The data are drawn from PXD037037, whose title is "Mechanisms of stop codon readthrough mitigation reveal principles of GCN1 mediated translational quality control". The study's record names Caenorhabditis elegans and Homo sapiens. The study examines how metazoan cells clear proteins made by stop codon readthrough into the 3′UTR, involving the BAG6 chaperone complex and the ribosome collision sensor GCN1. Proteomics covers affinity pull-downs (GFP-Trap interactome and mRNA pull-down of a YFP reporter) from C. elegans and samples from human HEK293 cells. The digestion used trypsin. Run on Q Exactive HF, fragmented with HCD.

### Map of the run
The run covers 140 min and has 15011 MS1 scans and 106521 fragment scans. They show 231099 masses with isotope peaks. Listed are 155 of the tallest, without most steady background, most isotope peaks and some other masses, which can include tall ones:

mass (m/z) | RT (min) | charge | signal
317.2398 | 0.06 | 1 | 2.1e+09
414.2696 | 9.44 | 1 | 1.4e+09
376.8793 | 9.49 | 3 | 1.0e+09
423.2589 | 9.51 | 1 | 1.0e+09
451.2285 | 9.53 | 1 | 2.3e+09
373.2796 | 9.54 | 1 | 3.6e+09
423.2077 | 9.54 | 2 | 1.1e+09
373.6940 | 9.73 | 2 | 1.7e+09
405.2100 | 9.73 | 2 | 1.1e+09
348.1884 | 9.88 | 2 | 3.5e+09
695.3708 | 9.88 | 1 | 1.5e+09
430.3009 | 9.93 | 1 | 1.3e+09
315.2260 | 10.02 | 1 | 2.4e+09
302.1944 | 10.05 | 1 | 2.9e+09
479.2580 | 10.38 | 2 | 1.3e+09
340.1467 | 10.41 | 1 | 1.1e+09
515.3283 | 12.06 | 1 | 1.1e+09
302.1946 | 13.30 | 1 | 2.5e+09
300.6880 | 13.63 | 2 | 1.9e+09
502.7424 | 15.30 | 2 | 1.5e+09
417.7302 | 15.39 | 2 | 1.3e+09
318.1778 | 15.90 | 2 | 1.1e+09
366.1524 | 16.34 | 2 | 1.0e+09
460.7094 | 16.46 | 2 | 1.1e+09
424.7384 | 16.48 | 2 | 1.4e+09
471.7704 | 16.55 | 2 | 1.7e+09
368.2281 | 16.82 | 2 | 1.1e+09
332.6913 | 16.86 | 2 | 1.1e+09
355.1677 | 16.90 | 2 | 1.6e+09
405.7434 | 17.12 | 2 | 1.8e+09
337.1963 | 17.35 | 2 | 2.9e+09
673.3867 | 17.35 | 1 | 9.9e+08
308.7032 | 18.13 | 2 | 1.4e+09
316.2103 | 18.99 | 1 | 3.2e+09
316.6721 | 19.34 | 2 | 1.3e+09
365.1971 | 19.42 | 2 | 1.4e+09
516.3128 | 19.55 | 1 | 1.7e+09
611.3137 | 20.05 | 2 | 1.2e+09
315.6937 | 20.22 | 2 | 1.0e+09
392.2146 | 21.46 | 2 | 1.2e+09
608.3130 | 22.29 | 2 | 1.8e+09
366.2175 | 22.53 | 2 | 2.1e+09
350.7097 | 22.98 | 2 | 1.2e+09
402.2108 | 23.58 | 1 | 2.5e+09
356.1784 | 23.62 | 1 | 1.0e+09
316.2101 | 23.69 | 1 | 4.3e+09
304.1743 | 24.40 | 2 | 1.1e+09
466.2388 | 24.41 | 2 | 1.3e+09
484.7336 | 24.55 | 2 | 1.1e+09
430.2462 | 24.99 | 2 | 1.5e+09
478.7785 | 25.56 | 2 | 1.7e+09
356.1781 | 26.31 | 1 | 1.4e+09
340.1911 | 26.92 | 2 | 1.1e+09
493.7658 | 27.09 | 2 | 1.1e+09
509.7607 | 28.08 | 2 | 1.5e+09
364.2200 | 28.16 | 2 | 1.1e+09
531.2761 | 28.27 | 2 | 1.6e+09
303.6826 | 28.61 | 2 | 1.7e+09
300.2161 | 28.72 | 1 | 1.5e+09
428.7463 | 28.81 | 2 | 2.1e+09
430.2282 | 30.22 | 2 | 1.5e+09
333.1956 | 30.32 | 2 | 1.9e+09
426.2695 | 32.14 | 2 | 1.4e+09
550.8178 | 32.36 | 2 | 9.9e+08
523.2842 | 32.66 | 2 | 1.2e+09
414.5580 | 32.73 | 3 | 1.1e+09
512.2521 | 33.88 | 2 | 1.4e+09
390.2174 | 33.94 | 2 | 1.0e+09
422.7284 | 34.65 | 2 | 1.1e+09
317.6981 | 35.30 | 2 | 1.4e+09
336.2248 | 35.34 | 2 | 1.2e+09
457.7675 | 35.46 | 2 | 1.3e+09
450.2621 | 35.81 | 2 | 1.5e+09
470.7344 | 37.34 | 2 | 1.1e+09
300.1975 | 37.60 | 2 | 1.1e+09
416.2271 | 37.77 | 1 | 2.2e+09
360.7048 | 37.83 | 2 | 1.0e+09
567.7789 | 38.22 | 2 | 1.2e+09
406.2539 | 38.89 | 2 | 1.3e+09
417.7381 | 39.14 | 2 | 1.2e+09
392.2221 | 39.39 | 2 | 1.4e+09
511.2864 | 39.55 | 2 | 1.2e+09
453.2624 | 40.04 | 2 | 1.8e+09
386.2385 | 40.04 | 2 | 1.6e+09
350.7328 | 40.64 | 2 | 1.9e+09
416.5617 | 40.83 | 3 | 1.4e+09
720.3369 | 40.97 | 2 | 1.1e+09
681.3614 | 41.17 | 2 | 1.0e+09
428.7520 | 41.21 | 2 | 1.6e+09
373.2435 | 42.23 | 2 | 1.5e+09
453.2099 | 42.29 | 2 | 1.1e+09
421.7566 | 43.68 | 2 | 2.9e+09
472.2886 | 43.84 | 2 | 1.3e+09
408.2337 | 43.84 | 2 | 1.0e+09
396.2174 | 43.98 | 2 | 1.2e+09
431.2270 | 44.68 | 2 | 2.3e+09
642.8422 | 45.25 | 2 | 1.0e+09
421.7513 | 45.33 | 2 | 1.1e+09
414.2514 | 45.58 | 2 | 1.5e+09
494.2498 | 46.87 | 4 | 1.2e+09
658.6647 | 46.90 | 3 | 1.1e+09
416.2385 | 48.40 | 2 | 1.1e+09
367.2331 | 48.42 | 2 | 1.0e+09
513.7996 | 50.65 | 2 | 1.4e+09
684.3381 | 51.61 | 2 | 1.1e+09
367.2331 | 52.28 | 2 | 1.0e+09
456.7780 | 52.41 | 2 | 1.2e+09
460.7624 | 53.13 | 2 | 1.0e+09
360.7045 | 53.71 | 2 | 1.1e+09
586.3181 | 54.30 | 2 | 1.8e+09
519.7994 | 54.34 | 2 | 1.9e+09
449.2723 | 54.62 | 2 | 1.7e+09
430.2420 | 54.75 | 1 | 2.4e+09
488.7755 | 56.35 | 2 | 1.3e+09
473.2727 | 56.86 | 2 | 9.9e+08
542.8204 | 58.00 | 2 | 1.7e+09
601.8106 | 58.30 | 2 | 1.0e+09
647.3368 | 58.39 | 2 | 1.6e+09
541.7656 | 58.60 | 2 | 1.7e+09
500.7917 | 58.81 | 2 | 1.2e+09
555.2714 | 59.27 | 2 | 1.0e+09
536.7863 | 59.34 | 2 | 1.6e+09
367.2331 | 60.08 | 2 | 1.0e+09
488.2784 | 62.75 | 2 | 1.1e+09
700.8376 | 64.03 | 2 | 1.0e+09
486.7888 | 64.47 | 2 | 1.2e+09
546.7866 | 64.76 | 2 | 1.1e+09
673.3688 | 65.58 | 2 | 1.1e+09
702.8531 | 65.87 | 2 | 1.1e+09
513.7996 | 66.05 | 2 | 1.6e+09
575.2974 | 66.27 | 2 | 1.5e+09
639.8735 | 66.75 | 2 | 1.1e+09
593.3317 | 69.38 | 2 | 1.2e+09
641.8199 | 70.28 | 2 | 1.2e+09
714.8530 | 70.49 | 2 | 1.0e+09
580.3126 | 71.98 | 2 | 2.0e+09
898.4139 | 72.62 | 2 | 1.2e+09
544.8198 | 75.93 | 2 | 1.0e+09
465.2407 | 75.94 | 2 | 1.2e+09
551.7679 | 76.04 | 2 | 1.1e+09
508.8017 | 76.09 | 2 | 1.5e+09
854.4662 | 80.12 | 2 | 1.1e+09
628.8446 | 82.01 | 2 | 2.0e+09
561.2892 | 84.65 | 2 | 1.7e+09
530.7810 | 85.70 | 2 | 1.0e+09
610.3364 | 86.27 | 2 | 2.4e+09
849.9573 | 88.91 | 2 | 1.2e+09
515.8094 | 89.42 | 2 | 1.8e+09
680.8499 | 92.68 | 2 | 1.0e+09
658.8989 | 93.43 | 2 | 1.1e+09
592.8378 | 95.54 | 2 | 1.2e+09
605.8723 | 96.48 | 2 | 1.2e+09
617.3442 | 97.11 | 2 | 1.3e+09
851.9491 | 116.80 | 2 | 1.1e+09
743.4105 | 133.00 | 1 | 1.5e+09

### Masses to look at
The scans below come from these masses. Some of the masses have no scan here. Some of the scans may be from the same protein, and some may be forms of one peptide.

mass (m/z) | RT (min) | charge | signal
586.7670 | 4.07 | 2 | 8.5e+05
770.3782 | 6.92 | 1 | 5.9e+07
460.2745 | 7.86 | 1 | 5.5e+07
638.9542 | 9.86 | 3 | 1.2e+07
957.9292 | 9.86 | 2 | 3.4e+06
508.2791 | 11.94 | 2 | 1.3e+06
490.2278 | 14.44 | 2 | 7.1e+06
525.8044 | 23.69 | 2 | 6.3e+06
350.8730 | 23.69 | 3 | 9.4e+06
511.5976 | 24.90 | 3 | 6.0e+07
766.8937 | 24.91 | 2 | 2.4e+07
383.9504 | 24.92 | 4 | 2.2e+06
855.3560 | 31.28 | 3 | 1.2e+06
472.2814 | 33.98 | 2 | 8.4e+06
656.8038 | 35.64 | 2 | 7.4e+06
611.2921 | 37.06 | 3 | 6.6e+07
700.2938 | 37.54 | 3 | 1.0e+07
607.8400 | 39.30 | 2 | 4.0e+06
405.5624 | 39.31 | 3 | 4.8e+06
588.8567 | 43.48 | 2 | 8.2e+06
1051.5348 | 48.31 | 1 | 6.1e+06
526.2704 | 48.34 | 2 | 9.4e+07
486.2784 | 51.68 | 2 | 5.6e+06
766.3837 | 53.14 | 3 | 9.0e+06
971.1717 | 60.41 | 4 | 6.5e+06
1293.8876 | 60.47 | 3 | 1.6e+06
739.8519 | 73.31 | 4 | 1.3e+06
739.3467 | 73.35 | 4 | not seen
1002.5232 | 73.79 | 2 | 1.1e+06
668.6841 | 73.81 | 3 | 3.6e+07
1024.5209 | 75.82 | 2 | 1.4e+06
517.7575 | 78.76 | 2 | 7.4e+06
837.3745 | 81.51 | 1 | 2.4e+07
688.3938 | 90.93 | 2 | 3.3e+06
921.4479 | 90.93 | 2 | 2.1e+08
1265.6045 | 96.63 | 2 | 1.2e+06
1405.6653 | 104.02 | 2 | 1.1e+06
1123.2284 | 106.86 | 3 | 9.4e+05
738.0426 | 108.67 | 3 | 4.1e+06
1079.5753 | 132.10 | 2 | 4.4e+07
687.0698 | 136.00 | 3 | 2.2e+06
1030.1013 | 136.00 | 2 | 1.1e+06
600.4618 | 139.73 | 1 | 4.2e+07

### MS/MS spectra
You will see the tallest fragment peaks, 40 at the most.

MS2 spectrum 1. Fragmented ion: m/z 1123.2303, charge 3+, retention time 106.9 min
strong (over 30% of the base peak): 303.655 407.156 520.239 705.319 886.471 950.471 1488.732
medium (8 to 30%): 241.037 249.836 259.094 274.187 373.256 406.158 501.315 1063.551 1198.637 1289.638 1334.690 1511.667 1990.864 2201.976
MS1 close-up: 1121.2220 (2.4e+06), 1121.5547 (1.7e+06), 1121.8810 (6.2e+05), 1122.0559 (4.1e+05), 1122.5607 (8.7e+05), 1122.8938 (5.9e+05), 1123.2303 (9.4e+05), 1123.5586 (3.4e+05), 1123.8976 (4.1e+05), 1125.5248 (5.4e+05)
Identified fragments: {"274.187": "y2", "373.256": "y3", "501.315": "y4", "950.471": "y8", "1063.551": "y9", "259.094": "b2", "406.158": "b3", "886.471": "y8-CH4SO"}
ID: EEFISTLQAQLSQTQAEQAAQLSSM(ox)QQVVR via the M+2 peak (tentative)
From: a variant or close relative of Golgin subfamily B member 1 (GOLGB1, Q14789, Homo sapiens), if the peptide is right

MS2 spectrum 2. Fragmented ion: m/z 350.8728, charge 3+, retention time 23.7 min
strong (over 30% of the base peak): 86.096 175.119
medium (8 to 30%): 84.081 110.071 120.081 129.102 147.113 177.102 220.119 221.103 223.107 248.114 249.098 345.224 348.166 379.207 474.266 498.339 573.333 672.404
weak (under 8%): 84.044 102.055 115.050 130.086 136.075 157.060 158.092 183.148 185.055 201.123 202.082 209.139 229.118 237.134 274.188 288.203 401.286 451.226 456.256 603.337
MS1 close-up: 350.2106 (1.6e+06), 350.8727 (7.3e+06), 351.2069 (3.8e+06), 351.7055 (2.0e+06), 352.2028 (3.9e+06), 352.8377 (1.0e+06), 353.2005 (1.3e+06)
Identified fragments: {"175.119": "y1", "274.188": "y2", "345.224": "y3", "474.266": "y4", "573.333": "y5", "672.404": "y6", "379.207": "b3", "158.092": "y1-NH3", "456.256": "y4-H2O", "201.123": "internal VE-CO", "209.139": "internal HV-CO", "229.118": "internal VE", "237.134": "internal HV", "84.044": "imm E-H2O", "86.096": "imm L/I", "102.055": "imm E", "110.071": "imm H"}
ID: IQHVVEAVR (confident)
From: Golgin subfamily B member 1 (GOLGB1, Q14789, Homo sapiens)

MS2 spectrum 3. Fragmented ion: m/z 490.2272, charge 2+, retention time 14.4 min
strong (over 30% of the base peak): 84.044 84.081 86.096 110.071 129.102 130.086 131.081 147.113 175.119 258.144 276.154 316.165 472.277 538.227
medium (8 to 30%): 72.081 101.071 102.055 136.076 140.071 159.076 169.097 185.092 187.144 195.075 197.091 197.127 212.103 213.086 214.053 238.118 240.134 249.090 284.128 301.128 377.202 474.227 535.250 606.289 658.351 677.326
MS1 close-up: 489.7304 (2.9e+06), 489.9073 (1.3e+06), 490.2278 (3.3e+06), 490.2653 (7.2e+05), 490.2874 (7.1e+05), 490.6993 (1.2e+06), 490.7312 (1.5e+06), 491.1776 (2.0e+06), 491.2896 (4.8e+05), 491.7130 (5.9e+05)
Identified fragments: {"175.119": "y1", "538.227": "y4", "474.227": "y4-CH4SO", "658.351": "y6-CH4SO", "101.071": "a1", "84.044": "imm E-H2O", "86.096": "imm L/I", "102.055": "imm E"}
ID: QEALEM(ox)SR (tentative); or TM(ox)PVEEEK via the M+1 peak (doubtful)
More than one sequence is compatible with the scan.
From: Mitochondrial disaggregase (CLPB, Q9H078, Homo sapiens), if the peptide is right

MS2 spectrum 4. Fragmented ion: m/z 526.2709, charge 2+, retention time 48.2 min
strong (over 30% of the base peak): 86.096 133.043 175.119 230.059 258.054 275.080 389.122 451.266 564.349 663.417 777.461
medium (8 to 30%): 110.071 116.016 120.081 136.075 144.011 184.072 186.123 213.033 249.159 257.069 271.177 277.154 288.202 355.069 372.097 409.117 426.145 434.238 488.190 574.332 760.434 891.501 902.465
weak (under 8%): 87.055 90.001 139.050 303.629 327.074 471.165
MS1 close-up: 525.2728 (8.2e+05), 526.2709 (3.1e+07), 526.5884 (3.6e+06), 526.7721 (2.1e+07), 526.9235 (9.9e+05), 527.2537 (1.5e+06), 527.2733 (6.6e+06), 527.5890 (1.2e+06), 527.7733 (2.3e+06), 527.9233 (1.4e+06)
Identified fragments: {"175.119": "y1", "288.202": "y2", "451.266": "y3", "564.349": "y4", "663.417": "y5", "777.461": "y6", "891.501": "y7", "275.080": "b2", "389.122": "b3", "488.190": "b4", "271.177": "y2-NH3", "434.238": "y3-NH3", "760.434": "y6-NH3", "257.069": "b2-H2O", "258.054": "b2-NH3", "372.097": "b3-NH3", "471.165": "b4-NH3", "133.043": "a1", "249.159": "internal LY-CO", "277.154": "internal LY", "86.096": "imm L/I", "87.055": "imm N", "136.075": "imm Y"}
ID: C(cam)NNVLYIR (confident)
From: Small nuclear ribonucleoprotein F (SNRPF, P62306, Homo sapiens)

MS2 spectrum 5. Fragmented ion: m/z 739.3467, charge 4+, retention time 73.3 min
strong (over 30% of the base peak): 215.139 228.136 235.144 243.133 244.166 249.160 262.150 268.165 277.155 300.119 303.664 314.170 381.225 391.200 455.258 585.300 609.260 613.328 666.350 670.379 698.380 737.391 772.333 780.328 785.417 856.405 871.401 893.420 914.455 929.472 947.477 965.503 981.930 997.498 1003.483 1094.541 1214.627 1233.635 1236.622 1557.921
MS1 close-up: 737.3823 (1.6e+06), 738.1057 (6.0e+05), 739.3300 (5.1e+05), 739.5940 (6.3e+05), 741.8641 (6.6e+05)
Identified fragments: {"613.328": "y5", "585.300": "b5", "698.380": "b6", "785.417": "b7", "914.455": "b8", "997.498": "b9-H2O"}
ID: ERDALLSETAFSM(ox)NSTEENSLSHLEK (tentative)
From: Golgin subfamily B member 1 (GOLGB1, Q14789, Homo sapiens), if the peptide is right

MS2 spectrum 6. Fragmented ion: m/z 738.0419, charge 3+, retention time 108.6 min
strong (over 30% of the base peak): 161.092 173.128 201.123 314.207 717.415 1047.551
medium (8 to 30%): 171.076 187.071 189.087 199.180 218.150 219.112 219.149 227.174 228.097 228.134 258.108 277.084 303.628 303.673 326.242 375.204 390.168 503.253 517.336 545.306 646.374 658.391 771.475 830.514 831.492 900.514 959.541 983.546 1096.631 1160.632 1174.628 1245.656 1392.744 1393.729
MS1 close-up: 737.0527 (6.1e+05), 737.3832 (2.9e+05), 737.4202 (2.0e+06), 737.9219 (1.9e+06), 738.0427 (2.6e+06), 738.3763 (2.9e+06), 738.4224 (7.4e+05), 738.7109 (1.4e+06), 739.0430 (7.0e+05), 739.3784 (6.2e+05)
Identified fragments: {"517.336": "y4", "646.374": "y5", "717.415": "y6", "830.514": "y7", "959.541": "y8", "1174.628": "y10", "1245.656": "y11", "1392.744": "y12", "189.087": "b2", "314.207": "y3-NH3", "171.076": "b2-H2O", "228.097": "b3-H2O", "161.092": "a2", "258.108": "internal GEA", "375.204": "internal FVQ"}
ID: STGEAFVQFASQEIAEK(cm)ALK (doubtful)
From: Heterogeneous nuclear ribonucleoprotein H (HNRNPH1, P31943, Homo sapiens) (or a close relative), if the peptide is right

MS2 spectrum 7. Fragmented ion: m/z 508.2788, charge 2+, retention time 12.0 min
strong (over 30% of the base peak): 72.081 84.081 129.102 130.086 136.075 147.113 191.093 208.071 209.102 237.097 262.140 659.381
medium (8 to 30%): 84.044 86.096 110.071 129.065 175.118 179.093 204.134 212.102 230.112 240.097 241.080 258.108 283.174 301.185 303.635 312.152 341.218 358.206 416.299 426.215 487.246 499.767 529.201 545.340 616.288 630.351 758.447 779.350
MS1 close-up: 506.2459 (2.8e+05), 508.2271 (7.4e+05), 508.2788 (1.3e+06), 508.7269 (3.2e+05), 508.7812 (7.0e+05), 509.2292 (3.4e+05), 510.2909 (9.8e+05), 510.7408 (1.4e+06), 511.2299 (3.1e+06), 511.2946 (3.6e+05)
Identified fragments: {"147.113": "y1", "416.299": "y3", "545.340": "y4", "659.381": "y5", "758.447": "y6", "258.108": "b2", "129.102": "y1-H2O", "130.086": "y1-NH3", "240.097": "b2-H2O", "241.080": "b2-NH3", "230.112": "a2", "499.767": "prec-NH3++", "72.081": "imm V", "84.044": "imm E-H2O", "84.081": "imm K-NH3", "86.096": "imm L/I"}
ID: QEVNELRK (confident)
From: Golgin subfamily B member 1 (GOLGB1, Q14789, Homo sapiens)

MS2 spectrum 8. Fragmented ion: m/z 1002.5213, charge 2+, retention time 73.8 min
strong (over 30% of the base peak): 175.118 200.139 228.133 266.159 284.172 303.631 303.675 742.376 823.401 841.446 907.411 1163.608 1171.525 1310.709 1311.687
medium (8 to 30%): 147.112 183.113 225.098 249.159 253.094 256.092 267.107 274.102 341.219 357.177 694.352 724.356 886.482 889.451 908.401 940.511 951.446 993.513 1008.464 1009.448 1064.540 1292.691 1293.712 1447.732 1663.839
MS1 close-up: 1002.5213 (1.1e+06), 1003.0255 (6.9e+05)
Identified fragments: {"147.112": "y1", "284.172": "y2", "742.376": "y6", "841.446": "y7", "940.511": "y8", "1310.709": "y11", "1447.732": "y12", "1663.839": "y14", "228.133": "b2", "341.219": "b3", "694.352": "b6", "823.401": "b7", "951.446": "b8", "1064.540": "b9", "1163.608": "b10", "266.159": "y2-H2O", "724.356": "y6-H2O", "1292.691": "y11-H2O", "200.139": "a2", "993.513": "prec-H2O++", "225.098": "internal DH-CO", "253.094": "internal DH", "267.107": "internal EH"}
ID: NLLSEHEQLVVTLEDHK (confident)
From: Golgi integral membrane protein 4 (GOLIM4, O00461, Homo sapiens)

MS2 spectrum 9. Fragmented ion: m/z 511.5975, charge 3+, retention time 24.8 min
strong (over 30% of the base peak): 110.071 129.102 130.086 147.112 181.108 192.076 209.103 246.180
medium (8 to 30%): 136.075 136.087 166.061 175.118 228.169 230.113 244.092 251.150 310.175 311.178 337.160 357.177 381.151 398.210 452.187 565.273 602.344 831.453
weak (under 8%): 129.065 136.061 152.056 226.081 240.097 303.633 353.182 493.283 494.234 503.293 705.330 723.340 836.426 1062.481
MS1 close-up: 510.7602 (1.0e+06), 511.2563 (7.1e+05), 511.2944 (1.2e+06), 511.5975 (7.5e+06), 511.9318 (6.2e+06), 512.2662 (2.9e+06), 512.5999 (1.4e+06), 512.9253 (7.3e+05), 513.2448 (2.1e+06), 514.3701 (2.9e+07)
Identified fragments: {"147.112": "y1", "246.180": "y2", "181.108": "y3++", "602.344": "y5", "831.453": "y7", "209.103": "b2", "337.160": "b3", "452.187": "b4", "565.273": "b5", "129.102": "y1-H2O", "130.086": "y1-NH3", "228.169": "y2-H2O", "230.113": "internal TQ", "244.092": "internal QD", "251.150": "internal IH", "357.177": "internal QDI", "381.151": "internal HQD", "494.234": "internal HQDI", "110.071": "imm H"}
ID: AHQDIHTQLQDVK (confident)
From: Golgi integral membrane protein 4 (GOLIM4, O00461, Homo sapiens)

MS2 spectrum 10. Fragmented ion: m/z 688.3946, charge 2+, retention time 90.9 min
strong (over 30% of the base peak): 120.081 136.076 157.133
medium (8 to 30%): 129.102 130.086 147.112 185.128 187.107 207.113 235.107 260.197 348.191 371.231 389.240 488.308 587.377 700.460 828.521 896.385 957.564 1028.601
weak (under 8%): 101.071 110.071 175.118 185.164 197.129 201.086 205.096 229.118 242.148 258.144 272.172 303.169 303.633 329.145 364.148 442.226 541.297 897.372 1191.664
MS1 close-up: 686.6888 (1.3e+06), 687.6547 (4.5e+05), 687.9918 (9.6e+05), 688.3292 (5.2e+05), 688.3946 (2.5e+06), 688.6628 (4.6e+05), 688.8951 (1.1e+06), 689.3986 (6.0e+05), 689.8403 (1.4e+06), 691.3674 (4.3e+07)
Identified fragments: {"147.112": "y1", "260.197": "y2", "389.240": "y3", "488.308": "y4", "587.377": "y5", "700.460": "y6", "828.521": "y7", "957.564": "y8", "1028.601": "y9", "1191.664": "y10", "185.128": "b2", "348.191": "b3", "129.102": "y1-H2O", "130.086": "y1-NH3", "371.231": "y3-H2O", "157.133": "a2", "201.086": "internal AE", "207.113": "internal AY-CO", "229.118": "internal VE", "235.107": "internal AY", "242.148": "internal QL", "329.145": "internal AEQ", "364.148": "internal YAE", "101.071": "imm Q", "136.076": "imm Y"}
ID: LAYAEQLVVELK (confident)
From: Golgin subfamily B member 1 (GOLGB1, Q14789, Homo sapiens)

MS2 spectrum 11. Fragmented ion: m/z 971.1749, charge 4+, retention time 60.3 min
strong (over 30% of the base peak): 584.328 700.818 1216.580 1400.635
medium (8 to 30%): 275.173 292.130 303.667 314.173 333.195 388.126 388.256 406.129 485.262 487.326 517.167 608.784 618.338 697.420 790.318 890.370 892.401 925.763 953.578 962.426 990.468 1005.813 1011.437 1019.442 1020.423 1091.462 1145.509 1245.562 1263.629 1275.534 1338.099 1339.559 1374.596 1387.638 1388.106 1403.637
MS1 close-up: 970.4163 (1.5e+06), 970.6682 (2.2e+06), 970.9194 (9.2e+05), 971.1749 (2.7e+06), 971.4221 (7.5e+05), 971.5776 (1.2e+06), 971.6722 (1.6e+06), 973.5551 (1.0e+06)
Identified fragments: {"333.195": "y2", "618.338": "y4", "990.468": "y7", "1216.580": "y9", "608.784": "y9++", "1400.635": "y11", "700.818": "y11++", "1020.423": "y16++", "1145.509": "y18++", "1245.562": "y20++", "1338.099": "y22++", "892.401": "y22+++", "1387.638": "y23++", "314.173": "b3", "1011.437": "y16-H2O++", "406.129": "internal EEM(ox)"}
ID: ALEEEEM(ox)EQVGQAEHLEEEHDPSPEEQDREWK via the M+3 peak (fairly confident)
From: Golgi integral membrane protein 4 (GOLIM4, O00461, Homo sapiens)

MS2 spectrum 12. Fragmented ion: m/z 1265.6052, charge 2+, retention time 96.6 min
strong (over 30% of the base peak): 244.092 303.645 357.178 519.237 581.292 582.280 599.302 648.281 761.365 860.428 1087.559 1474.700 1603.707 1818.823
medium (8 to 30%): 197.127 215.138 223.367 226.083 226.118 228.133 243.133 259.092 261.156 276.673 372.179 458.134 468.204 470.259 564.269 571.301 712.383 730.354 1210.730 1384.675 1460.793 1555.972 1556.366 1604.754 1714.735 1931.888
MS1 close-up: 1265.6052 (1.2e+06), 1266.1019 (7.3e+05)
Identified fragments: {"261.156": "y2", "519.237": "y4", "648.281": "y5", "761.365": "y6", "860.428": "y7", "1087.559": "y9", "1474.700": "y12", "1603.707": "y13", "1818.823": "y15", "1931.888": "y16", "243.133": "b2", "372.179": "b3", "599.302": "b5", "712.383": "b6", "1714.735": "y14-NH3", "468.204": "b4-H2O", "581.292": "b5-H2O", "582.280": "b5-NH3", "215.138": "a2", "226.083": "internal EN-H2O", "228.133": "internal NL", "244.092": "internal EN", "259.092": "internal EE", "357.178": "internal LEN", "470.259": "internal LENL"}
ID: ELENLLSQEEEENIVLEEENK (confident)
From: Golgin subfamily B member 1 (GOLGB1, Q14789, Homo sapiens)

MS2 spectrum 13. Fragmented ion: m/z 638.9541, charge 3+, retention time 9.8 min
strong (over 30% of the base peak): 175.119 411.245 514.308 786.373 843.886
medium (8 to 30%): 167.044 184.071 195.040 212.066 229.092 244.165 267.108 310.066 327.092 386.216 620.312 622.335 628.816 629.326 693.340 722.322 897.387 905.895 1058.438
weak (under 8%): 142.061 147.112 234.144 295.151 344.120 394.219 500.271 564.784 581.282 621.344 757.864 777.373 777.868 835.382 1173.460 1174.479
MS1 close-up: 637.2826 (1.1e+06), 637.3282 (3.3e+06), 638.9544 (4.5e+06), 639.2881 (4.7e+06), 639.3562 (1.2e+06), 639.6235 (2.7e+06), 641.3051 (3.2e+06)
Identified fragments: {"147.112": "y1", "244.165": "y2", "514.308": "y4", "500.271": "y8++", "564.784": "y9++", "628.816": "y10++", "693.340": "y11++", "757.864": "y12++", "786.373": "y13++", "843.886": "y14++", "229.092": "b2", "344.120": "b3", "620.312": "y10-NH3++", "777.373": "y13-H2O++", "212.066": "b2-NH3", "327.092": "b3-NH3", "777.868": "y13-H2O++ iso1"}
ID: NNDGEEQEVRDDNRPK (confident)
From: Golgi integral membrane protein 4 (GOLIM4, O00461, Homo sapiens)

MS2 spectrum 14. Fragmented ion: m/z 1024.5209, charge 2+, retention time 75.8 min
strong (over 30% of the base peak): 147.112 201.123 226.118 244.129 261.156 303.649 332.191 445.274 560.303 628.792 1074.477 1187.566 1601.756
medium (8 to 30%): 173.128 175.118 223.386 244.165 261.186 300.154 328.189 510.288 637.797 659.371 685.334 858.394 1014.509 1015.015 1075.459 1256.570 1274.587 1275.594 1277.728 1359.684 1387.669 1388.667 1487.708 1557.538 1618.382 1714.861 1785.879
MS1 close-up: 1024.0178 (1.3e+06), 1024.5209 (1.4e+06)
Identified fragments: {"147.112": "y1", "261.156": "y2", "332.191": "y3", "445.274": "y4", "560.303": "y5", "659.371": "y6", "858.394": "b8", "1074.477": "b10", "1187.566": "b11", "1274.587": "b12", "637.797": "b12++", "1387.669": "b13", "1601.756": "b15", "1714.861": "b16", "1785.879": "b17", "244.129": "y2-NH3", "1256.570": "b12-H2O", "628.792": "b12-H2O++", "685.334": "b13-H2O++", "1014.509": "prec-H2O++", "1015.015": "prec-NH3++", "173.128": "internal IS-CO", "201.123": "internal IS", "300.154": "internal DIA", "328.189": "internal IVD", "1275.594": "b12 iso1", "1388.667": "b13 iso1"}
ID: TGEADREVSEISIVDIANK via the M+2 peak (confident)
From: Golgin subfamily B member 1 (GOLGB1, Q14789, Homo sapiens)

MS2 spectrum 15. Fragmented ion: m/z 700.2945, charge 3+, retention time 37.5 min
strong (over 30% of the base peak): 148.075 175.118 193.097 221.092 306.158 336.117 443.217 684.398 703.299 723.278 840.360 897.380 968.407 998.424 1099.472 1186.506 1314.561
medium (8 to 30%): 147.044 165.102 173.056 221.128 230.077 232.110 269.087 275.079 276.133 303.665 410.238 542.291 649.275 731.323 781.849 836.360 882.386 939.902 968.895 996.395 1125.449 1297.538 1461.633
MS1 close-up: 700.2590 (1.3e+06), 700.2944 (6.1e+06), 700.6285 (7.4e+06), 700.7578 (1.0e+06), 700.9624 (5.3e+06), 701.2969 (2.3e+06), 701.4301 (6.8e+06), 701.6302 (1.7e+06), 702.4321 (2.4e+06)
Identified fragments: none
ID: unknown

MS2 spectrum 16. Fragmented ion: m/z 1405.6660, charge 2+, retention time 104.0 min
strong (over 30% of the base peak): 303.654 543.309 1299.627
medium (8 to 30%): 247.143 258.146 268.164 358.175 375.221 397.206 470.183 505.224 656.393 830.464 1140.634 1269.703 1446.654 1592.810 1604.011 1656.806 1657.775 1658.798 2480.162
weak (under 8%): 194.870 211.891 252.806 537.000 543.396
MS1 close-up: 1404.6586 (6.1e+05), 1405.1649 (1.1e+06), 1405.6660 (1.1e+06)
Identified fragments: {"375.221": "y3", "543.309": "y5", "656.393": "y6", "830.464": "y8", "1299.627": "y12", "1446.654": "y13", "1656.806": "y15", "247.143": "b2", "258.146": "y2-H2O", "1592.810": "y15-CH4SO", "268.164": "internal PAV", "358.175": "internal PLM(ox)", "397.206": "internal PAVE", "470.183": "internal PNEE", "505.224": "internal FLED"}
ID: VFLEDTGQDFPLM(ox)PNEESSLPAVEK via the M+2 peak (fairly confident)
From: Golgin subfamily B member 1 (GOLGB1, Q14789, Homo sapiens)

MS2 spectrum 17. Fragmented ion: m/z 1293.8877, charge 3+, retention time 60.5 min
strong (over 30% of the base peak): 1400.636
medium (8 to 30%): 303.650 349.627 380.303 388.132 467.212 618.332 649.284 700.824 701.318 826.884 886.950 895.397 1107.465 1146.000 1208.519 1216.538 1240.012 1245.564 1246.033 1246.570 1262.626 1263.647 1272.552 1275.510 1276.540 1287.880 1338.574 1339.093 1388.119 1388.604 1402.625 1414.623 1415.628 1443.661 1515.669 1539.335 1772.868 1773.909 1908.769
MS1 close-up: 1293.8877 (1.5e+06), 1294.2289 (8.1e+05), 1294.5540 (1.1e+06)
Identified fragments: {"618.332": "y4", "1216.538": "y9", "1400.636": "y11", "700.824": "y11++", "1515.669": "y12", "826.884": "y13++", "1245.564": "y20++", "1240.012": "b21++", "1287.880": "prec-NH3+++", "388.132": "internal EEE"}
ID: ALEEEEM(ox)EQVGQAEHLEEEHDPSPEEQDREWK via the M+1 peak (tentative); or ALEEEEM(ox)EQVGQ(deam)AEHLEEEHDPSPEEQDREWK (doubtful)
The 1 Da shift has two readings: isotope or deamidation.
From: Golgi integral membrane protein 4 (GOLIM4, O00461, Homo sapiens), if the peptide is right

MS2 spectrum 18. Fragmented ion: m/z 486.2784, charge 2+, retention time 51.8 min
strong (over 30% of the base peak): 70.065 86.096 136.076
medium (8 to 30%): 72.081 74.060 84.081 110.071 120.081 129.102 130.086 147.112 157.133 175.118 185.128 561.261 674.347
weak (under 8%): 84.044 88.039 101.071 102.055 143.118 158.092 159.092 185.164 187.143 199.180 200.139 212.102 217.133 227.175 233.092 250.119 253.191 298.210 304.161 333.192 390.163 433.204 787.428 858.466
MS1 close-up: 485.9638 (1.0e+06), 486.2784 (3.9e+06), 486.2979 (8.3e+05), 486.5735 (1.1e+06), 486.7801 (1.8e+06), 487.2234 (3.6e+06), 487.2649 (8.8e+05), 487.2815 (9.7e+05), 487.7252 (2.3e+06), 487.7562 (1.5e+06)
Identified fragments: {"175.118": "y1", "304.161": "y2", "433.204": "y3", "561.261": "y4", "674.347": "y5", "787.428": "y6", "858.466": "y7", "185.128": "b2", "298.210": "b3", "158.092": "y1-NH3", "157.133": "a2", "199.180": "internal LL-CO", "227.175": "internal LL", "84.044": "imm E-H2O", "86.096": "imm L/I", "101.071": "imm Q", "102.055": "imm E"}
ID: LALLQEER (confident)
From: Golgin subfamily B member 1 (GOLGB1, Q14789, Homo sapiens)

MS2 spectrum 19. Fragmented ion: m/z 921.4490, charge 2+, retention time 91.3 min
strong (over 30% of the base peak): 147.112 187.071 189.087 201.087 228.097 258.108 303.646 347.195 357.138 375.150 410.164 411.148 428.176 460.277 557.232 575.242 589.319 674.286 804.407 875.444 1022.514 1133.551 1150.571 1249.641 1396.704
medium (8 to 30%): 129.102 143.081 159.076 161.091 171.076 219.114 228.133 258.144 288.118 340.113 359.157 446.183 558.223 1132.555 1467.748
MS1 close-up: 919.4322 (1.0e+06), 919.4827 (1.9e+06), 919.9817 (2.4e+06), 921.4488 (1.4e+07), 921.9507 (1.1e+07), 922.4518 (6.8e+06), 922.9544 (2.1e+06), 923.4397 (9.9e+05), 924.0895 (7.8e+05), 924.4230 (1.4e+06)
Identified fragments: {"147.112": "y1", "347.195": "y3", "460.277": "y4", "589.319": "y5", "804.407": "y7", "875.444": "y8", "1022.514": "y9", "1150.571": "y10", "1249.641": "y11", "1396.704": "y12", "1467.748": "y13", "189.087": "b2", "375.150": "b4", "446.183": "b5", "129.102": "y1-H2O", "258.144": "y2-H2O", "1132.555": "y10-H2O", "1133.551": "y10-NH3", "171.076": "b2-H2O", "228.097": "b3-H2O", "357.138": "b4-H2O", "428.176": "b5-H2O", "575.242": "b6-H2O", "161.091": "a2", "159.076": "internal TG", "187.071": "internal GE", "201.087": "internal EA", "219.114": "internal AF", "228.133": "internal VQ", "258.108": "internal QE", "288.118": "internal TGE", "359.157": "internal TGEA"}
ID: STGEAFVQFASQEIAEK (confident)
From: Heterogeneous nuclear ribonucleoprotein H (HNRNPH1, P31943, Homo sapiens) (or a close relative)

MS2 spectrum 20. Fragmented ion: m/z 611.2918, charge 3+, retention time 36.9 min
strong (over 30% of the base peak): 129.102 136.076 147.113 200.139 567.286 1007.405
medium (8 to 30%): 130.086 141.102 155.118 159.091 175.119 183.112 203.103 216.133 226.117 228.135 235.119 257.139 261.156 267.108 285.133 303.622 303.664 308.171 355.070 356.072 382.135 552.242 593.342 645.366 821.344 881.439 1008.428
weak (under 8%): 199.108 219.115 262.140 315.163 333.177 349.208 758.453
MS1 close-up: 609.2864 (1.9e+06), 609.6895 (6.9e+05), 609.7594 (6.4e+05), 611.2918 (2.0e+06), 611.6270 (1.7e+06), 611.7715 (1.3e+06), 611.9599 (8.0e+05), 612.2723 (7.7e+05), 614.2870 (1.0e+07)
Identified fragments: {"147.113": "y1", "261.156": "y2", "645.366": "y5", "758.453": "y6", "308.171": "b3", "552.242": "b5", "129.102": "y1-H2O", "130.086": "y1-NH3", "382.135": "internal HED", "136.076": "imm Y"}
ID: VAHEDPM(ox)YDIIRDNK (confident)
From: Retinitis pigmentosa 9 protein (RP9, Q8TA86, Homo sapiens)

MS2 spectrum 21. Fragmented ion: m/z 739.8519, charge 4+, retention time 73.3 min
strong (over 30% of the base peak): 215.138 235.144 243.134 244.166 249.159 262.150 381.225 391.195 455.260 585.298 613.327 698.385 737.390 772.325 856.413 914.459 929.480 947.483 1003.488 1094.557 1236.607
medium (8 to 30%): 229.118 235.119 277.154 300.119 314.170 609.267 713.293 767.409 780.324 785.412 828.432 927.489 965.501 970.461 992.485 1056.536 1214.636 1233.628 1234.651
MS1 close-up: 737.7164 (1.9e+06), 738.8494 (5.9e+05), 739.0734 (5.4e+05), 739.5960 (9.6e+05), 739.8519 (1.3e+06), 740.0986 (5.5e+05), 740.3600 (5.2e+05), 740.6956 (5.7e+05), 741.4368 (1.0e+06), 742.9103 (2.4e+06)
Identified fragments: {"613.327": "y5", "927.489": "y8", "1056.536": "y9", "585.298": "b5", "698.385": "b6", "785.412": "b7", "914.459": "b8", "1233.628": "b11", "767.409": "b7-H2O"}
ID: ERDALLSETAFSM(ox)NSTEENSLSHLEK via the M+2 peak (fairly confident)
From: Golgin subfamily B member 1 (GOLGB1, Q14789, Homo sapiens)

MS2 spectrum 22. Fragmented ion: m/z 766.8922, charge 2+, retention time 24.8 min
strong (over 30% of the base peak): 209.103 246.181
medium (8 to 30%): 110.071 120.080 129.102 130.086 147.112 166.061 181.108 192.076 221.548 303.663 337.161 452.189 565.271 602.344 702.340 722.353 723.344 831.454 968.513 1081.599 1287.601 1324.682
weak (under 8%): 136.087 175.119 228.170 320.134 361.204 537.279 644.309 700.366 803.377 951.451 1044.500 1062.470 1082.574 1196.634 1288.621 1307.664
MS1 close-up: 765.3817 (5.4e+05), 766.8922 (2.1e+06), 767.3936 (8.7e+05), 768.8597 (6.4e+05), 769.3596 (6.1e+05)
The same neutral mass as scan 9, in a different charge state and at about the same time. The peaks in common include that scan's b2, b3, b4, b5, y1, y2, y5 and y7.
Identified fragments: {"147.112": "y1", "246.181": "y2", "361.204": "y3", "602.344": "y5", "831.454": "y7", "968.513": "y8", "1081.599": "y9", "1196.634": "y10", "1324.682": "y11", "209.103": "b2", "337.161": "b3", "452.189": "b4", "565.271": "b5", "803.377": "b7", "1287.601": "b11", "644.309": "b11++", "129.102": "y1-H2O", "130.086": "y1-NH3", "228.170": "y2-H2O", "1307.664": "y11-NH3", "320.134": "b3-NH3", "181.108": "a2", "537.279": "a5", "110.071": "imm H"}
ID: AHQDIHTQLQDVK (confident)
From: Golgi integral membrane protein 4 (GOLIM4, O00461, Homo sapiens)

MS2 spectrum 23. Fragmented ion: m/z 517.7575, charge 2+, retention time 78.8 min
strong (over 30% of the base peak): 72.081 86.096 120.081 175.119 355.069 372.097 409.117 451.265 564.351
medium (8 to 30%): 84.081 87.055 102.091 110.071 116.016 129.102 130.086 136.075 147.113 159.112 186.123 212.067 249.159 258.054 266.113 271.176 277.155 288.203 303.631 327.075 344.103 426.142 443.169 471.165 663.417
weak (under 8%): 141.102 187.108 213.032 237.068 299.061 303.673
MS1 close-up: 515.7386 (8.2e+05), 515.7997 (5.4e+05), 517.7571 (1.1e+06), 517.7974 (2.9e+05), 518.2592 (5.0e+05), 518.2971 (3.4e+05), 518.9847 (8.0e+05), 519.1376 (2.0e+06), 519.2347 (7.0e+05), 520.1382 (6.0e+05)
Compared with scan 4, this peptide measures about 17.03 Da lighter. The peaks in common include scan 4's y1, y2, y3, y4 and y5. Shifted by that mass: that scan's b2 to 258.054, b3 to 372.097, b4 to 471.165.
Identified fragments: {"175.119": "y1", "288.203": "y2", "451.265": "y3", "564.351": "y4", "663.417": "y5", "258.054": "b2", "372.097": "b3", "471.165": "b4", "271.176": "y2-NH3", "355.069": "b3-NH3", "344.103": "a3", "443.169": "a4", "212.067": "internal N(-nh3)N", "249.159": "internal LY-CO", "277.155": "internal LY", "72.081": "imm V", "86.096": "imm L/I", "87.055": "imm N", "136.075": "imm Y"}
ID: C(cam)N(-nh3)NVLYIR (tentative); or C(cam)NN(-nh3)VLYIR (doubtful)
The site of the modification is ambiguous.
From: Small nuclear ribonucleoprotein F (SNRPF, P62306, Homo sapiens), if the peptide is right

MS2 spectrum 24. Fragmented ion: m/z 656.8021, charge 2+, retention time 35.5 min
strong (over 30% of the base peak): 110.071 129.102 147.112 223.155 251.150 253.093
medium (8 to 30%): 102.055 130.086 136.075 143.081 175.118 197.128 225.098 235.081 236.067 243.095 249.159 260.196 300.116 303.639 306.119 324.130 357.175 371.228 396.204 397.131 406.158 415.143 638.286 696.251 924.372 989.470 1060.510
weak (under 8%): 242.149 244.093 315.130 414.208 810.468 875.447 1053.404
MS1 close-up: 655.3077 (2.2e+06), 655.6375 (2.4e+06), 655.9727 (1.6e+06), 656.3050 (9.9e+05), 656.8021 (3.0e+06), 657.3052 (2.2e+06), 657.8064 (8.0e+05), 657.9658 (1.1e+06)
Identified fragments: {"147.112": "y1", "260.196": "y2", "875.447": "y7", "989.470": "y8", "1060.510": "y9", "253.093": "b2", "324.130": "b3", "696.251": "b6", "924.372": "b8", "1053.404": "b9", "129.102": "y1-H2O", "130.086": "y1-NH3", "371.228": "y3-H2O", "235.081": "b2-H2O", "306.119": "b3-H2O", "225.098": "a2", "244.093": "internal NE", "315.130": "internal ANE", "102.055": "imm E", "110.071": "imm H"}
ID: DHANEELDELK (confident)
From: Golgin subfamily B member 1 (GOLGB1, Q14789, Homo sapiens)

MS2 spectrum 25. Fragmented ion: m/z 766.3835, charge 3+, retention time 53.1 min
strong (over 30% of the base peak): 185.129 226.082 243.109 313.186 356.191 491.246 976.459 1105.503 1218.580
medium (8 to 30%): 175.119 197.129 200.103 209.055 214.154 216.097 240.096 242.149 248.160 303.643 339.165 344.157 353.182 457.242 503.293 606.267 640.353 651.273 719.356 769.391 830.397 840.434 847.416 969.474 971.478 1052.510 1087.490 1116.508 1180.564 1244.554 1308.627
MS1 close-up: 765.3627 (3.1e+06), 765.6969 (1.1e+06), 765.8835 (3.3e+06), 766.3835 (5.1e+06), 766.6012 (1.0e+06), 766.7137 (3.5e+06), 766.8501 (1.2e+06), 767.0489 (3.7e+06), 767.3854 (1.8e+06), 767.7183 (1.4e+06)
Identified fragments: {"175.119": "y1", "503.293": "y4", "640.353": "y5", "769.391": "y6", "840.434": "y7", "969.474": "y8", "1116.508": "y9", "1244.554": "y10", "971.478": "y16++", "243.109": "b2", "356.191": "b3", "1052.510": "y9-CH4SO", "1180.564": "y10-CH4SO", "1308.627": "y11-CH4SO", "226.082": "b2-NH3", "339.165": "b3-NH3", "344.157": "internal SQQ", "457.242": "internal LSQQ"}
ID: NQILSQQLQQM(ox)EAEHNTLR (confident)
From: Golgin subfamily B member 1 (GOLGB1, Q14789, Homo sapiens)
Probable co-eluting peptide: IAQLEEQLDNETK, charge 2, m/z 765.88; its peaks: b2 185.129, y2 248.160, b3 313.186, y4 491.246, y6 719.356, y7 847.416, y8 976.459, y9 1105.503, y10 1218.580

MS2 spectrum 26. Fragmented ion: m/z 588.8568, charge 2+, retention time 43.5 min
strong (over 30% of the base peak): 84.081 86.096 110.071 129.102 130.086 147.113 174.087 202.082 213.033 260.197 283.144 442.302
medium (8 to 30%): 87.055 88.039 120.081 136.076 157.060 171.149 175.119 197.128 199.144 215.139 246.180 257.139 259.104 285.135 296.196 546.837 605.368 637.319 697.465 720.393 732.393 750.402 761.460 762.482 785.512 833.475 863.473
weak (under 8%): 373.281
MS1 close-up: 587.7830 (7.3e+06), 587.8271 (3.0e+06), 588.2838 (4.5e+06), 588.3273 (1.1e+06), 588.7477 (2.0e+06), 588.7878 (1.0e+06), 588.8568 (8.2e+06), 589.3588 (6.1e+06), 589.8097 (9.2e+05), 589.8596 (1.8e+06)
Identified fragments: none
ID: unidentified

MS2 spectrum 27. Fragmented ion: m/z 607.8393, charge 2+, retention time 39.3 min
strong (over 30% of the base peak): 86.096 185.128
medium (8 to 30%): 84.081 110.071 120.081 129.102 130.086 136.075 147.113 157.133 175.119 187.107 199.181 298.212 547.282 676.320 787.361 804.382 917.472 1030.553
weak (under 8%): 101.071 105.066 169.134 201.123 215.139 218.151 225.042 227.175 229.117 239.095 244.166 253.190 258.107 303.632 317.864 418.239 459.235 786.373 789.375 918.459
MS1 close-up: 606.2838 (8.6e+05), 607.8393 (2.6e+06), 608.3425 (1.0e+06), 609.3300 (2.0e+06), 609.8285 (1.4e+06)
Against scan 18, the neutral mass is about 243.12 Da heavier. The peaks in common include that scan's b2 and b3. Shifted by that mass: scan 18's y1 to 418.239 (y3 here), y2 to 547.282 (y4 here), y3 to 676.320 (y5 here), y4 to 804.382 (y6 here), y5 to 917.472 (y7 here).
Identified fragments: {"147.113": "y1", "418.239": "y3", "547.282": "y4", "676.320": "y5", "804.382": "y6", "917.472": "y7", "459.235": "y7++", "1030.553": "y8", "185.128": "b2", "298.212": "b3", "129.102": "y1-H2O", "130.086": "y1-NH3", "786.373": "y6-H2O", "787.361": "y6-NH3", "157.133": "a2", "199.181": "internal LL-CO", "227.175": "internal LL", "258.107": "internal QE", "84.081": "imm K-NH3", "86.096": "imm L/I", "101.071": "imm Q"}
ID: LALLQEERDK (confident)
From: Golgin subfamily B member 1 (GOLGB1, Q14789, Homo sapiens)

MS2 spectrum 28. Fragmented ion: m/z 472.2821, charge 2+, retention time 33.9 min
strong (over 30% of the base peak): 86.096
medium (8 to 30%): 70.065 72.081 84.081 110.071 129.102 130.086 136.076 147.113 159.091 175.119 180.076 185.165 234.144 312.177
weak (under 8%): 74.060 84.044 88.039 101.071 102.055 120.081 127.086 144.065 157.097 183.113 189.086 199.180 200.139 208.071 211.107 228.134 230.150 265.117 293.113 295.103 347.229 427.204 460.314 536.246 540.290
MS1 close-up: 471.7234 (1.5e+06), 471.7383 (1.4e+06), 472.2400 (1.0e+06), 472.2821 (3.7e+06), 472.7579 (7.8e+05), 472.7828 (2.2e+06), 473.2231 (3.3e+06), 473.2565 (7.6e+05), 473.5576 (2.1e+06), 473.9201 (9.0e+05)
Identified fragments: {"147.113": "y1", "234.144": "y2", "347.229": "y3", "460.314": "y4", "228.134": "b2", "129.102": "y1-H2O", "130.086": "y1-NH3", "211.107": "b2-NH3", "200.139": "a2", "84.044": "imm Q-NH3", "84.081": "imm K-NH3", "86.096": "imm L/I", "101.071": "imm Q"}
ID: LNQQLLSK (confident)
From: Golgin subfamily B member 1 (GOLGB1, Q14789, Homo sapiens)

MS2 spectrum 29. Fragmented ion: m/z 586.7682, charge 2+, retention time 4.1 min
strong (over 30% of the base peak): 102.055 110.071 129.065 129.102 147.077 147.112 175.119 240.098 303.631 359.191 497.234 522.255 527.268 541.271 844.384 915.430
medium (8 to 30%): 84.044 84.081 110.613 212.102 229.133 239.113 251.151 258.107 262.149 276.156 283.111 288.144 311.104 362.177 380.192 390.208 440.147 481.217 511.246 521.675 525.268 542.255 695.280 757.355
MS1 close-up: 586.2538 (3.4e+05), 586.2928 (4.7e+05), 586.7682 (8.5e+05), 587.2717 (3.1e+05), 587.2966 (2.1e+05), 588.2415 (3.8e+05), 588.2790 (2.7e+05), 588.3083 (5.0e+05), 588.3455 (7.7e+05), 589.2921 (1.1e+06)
Identified fragments: {"175.119": "y1", "262.149": "y2", "390.208": "y3", "527.268": "y4", "757.355": "y6", "844.384": "y7", "915.430": "y8", "522.255": "y9++", "258.107": "b2", "240.098": "b2-H2O", "102.055": "a1", "84.044": "imm E-H2O", "110.071": "imm H"}
ID: EQASTEHQSR (confident)
From: Golgin subfamily B member 1 (GOLGB1, Q14789, Homo sapiens)

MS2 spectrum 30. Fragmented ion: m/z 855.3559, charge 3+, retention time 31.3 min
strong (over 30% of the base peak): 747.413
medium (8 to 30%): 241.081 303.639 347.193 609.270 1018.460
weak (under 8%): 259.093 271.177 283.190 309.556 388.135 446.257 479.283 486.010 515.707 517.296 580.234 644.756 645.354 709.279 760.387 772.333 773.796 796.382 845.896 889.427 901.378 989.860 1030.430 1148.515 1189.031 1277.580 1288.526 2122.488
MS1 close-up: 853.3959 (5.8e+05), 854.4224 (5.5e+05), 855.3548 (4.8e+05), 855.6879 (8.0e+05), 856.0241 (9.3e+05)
Identified fragments: {"347.193": "y3", "446.257": "y4", "517.296": "y5", "645.354": "y7", "760.387": "y8", "889.427": "y9", "1018.460": "y10", "609.270": "b5", "772.333": "b6", "901.378": "b7", "1030.430": "b8", "515.707": "b8++", "580.234": "b9++", "1288.526": "b10", "644.756": "b10++", "709.279": "b11++", "773.796": "b12++", "388.135": "internal EEE"}
ID: GREEHYEEEEEEEEDGAAVAEK (confident)
From: Golgi integral membrane protein 4 (GOLIM4, O00461, Homo sapiens)

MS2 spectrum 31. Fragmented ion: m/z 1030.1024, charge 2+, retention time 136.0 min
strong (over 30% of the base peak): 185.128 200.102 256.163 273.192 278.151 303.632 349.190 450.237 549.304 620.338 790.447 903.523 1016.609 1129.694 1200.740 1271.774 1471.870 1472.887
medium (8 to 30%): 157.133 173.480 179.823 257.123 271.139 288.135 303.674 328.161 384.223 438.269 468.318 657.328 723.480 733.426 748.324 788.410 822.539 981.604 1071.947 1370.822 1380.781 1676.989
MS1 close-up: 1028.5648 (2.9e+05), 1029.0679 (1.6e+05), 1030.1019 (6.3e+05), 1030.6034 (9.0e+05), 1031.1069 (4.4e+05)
Identified fragments: {"278.151": "y2", "349.190": "y3", "450.237": "y4", "549.304": "y5", "620.338": "y6", "733.426": "y7", "790.447": "y8", "903.523": "y9", "1016.609": "y10", "1129.694": "y11", "1200.740": "y12", "1271.774": "y13", "1370.822": "y14", "1471.870": "y15", "185.128": "b2", "256.163": "b3", "384.223": "b4", "157.133": "a2", "200.102": "internal AQ", "257.123": "internal AQG", "271.139": "internal AAQ", "328.161": "internal AAQG"}
ID: IAAQGFTVAAILLGLAVTAMK (confident)
From: HIG1 domain family member 2A, mitochondrial (HIGD2A, Q9BW72, Homo sapiens)

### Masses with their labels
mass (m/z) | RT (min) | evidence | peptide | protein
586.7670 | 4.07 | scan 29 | EQASTEHQSR | GOLGB1
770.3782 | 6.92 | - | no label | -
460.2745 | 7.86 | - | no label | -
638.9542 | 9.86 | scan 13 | NNDGEEQEVRDDNRPK | GOLIM4
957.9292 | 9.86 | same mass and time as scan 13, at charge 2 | NNDGEEQEVRDDNRPK | GOLIM4
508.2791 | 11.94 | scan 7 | QEVNELRK | GOLGB1
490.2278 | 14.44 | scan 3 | QEALEM(ox)SR (only a guess) | CLPB, if the peptide is right
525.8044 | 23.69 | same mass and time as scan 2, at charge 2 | IQHVVEAVR | GOLGB1
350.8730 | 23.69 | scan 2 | IQHVVEAVR | GOLGB1
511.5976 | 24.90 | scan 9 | AHQDIHTQLQDVK | GOLIM4
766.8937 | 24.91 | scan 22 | AHQDIHTQLQDVK | GOLIM4
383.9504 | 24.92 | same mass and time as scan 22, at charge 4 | AHQDIHTQLQDVK | GOLIM4
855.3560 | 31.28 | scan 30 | GREEHYEEEEEEEEDGAAVAEK | GOLIM4
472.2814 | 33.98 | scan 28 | LNQQLLSK | GOLGB1
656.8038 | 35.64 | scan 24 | DHANEELDELK | GOLGB1
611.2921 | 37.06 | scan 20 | VAHEDPM(ox)YDIIRDNK | RP9
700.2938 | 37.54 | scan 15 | no label | -
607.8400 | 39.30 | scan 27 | LALLQEERDK | GOLGB1
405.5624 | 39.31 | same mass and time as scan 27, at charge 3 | LALLQEERDK | GOLGB1
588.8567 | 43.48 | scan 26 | no label | -
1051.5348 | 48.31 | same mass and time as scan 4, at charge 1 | C(cam)NNVLYIR | SNRPF
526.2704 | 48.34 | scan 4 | C(cam)NNVLYIR | SNRPF
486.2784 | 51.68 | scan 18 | LALLQEER | GOLGB1
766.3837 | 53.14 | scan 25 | NQILSQQLQQM(ox)EAEHNTLR | GOLGB1
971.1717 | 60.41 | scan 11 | ALEEEEM(ox)EQVGQAEHLEEEHDPSPEEQDREWK via the M+3 peak | GOLIM4
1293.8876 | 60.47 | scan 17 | ALEEEEM(ox)EQVGQAEHLEEEHDPSPEEQDREWK via the M+1 peak (only a guess) | GOLIM4, if the peptide is right
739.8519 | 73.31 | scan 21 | ERDALLSETAFSM(ox)NSTEENSLSHLEK via the M+2 peak | GOLGB1
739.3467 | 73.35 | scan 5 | ERDALLSETAFSM(ox)NSTEENSLSHLEK (uncertain) | GOLGB1, if the peptide is right
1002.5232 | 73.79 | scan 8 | NLLSEHEQLVVTLEDHK | GOLIM4
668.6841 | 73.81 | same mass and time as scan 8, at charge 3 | NLLSEHEQLVVTLEDHK | GOLIM4
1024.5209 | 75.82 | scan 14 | TGEADREVSEISIVDIANK via the M+2 peak | GOLGB1
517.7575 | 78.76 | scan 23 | C(cam)N(-nh3)NVLYIR (uncertain) | SNRPF, if the peptide is right
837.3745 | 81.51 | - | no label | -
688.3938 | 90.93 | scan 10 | LAYAEQLVVELK | GOLGB1
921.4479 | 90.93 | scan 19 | STGEAFVQFASQEIAEK | HNRNPH1 (or a close relative)
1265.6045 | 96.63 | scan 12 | ELENLLSQEEEENIVLEEENK | GOLGB1
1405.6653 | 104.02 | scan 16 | VFLEDTGQDFPLM(ox)PNEESSLPAVEK via the M+2 peak | GOLGB1
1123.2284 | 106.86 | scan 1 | EEFISTLQAQLSQTQAEQAAQLSSM(ox)QQVVR via the M+2 peak (uncertain) | a variant or close relative of GOLGB1, if the peptide is right
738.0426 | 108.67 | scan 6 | STGEAFVQFASQEIAEK(cm)ALK (only a guess) | HNRNPH1 (or a close relative), if the peptide is right
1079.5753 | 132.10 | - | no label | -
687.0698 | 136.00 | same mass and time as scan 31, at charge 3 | IAAQGFTVAAILLGLAVTAMK | HIGD2A
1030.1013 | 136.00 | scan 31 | IAAQGFTVAAILLGLAVTAMK | HIGD2A
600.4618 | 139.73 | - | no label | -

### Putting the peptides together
- Scans 2, 7, 10, 12, 14, 16, 18, 21, 24, 25, 27, 28 and 29: 13 peptides of Golgin subfamily B member 1 (GOLGB1, Q14789, Homo sapiens). These scans cover residues 54-65, 289-307, 517-535, 613-647, 1541-1550, 1632-1640, 2412-2432, 2748-2758, 2780-2813 and 3148-3155 of its 3259 residues. Scans 1 and 5 may belong here too.
- Scans 8, 9, 11, 13, 22 and 30: 5 peptides of Golgi integral membrane protein 4 (GOLIM4, O00461, Homo sapiens). These scans cover residues 188-200, 205-221, 342-373 and 652-689 of its 696 residues. Scan 17 may belong here too.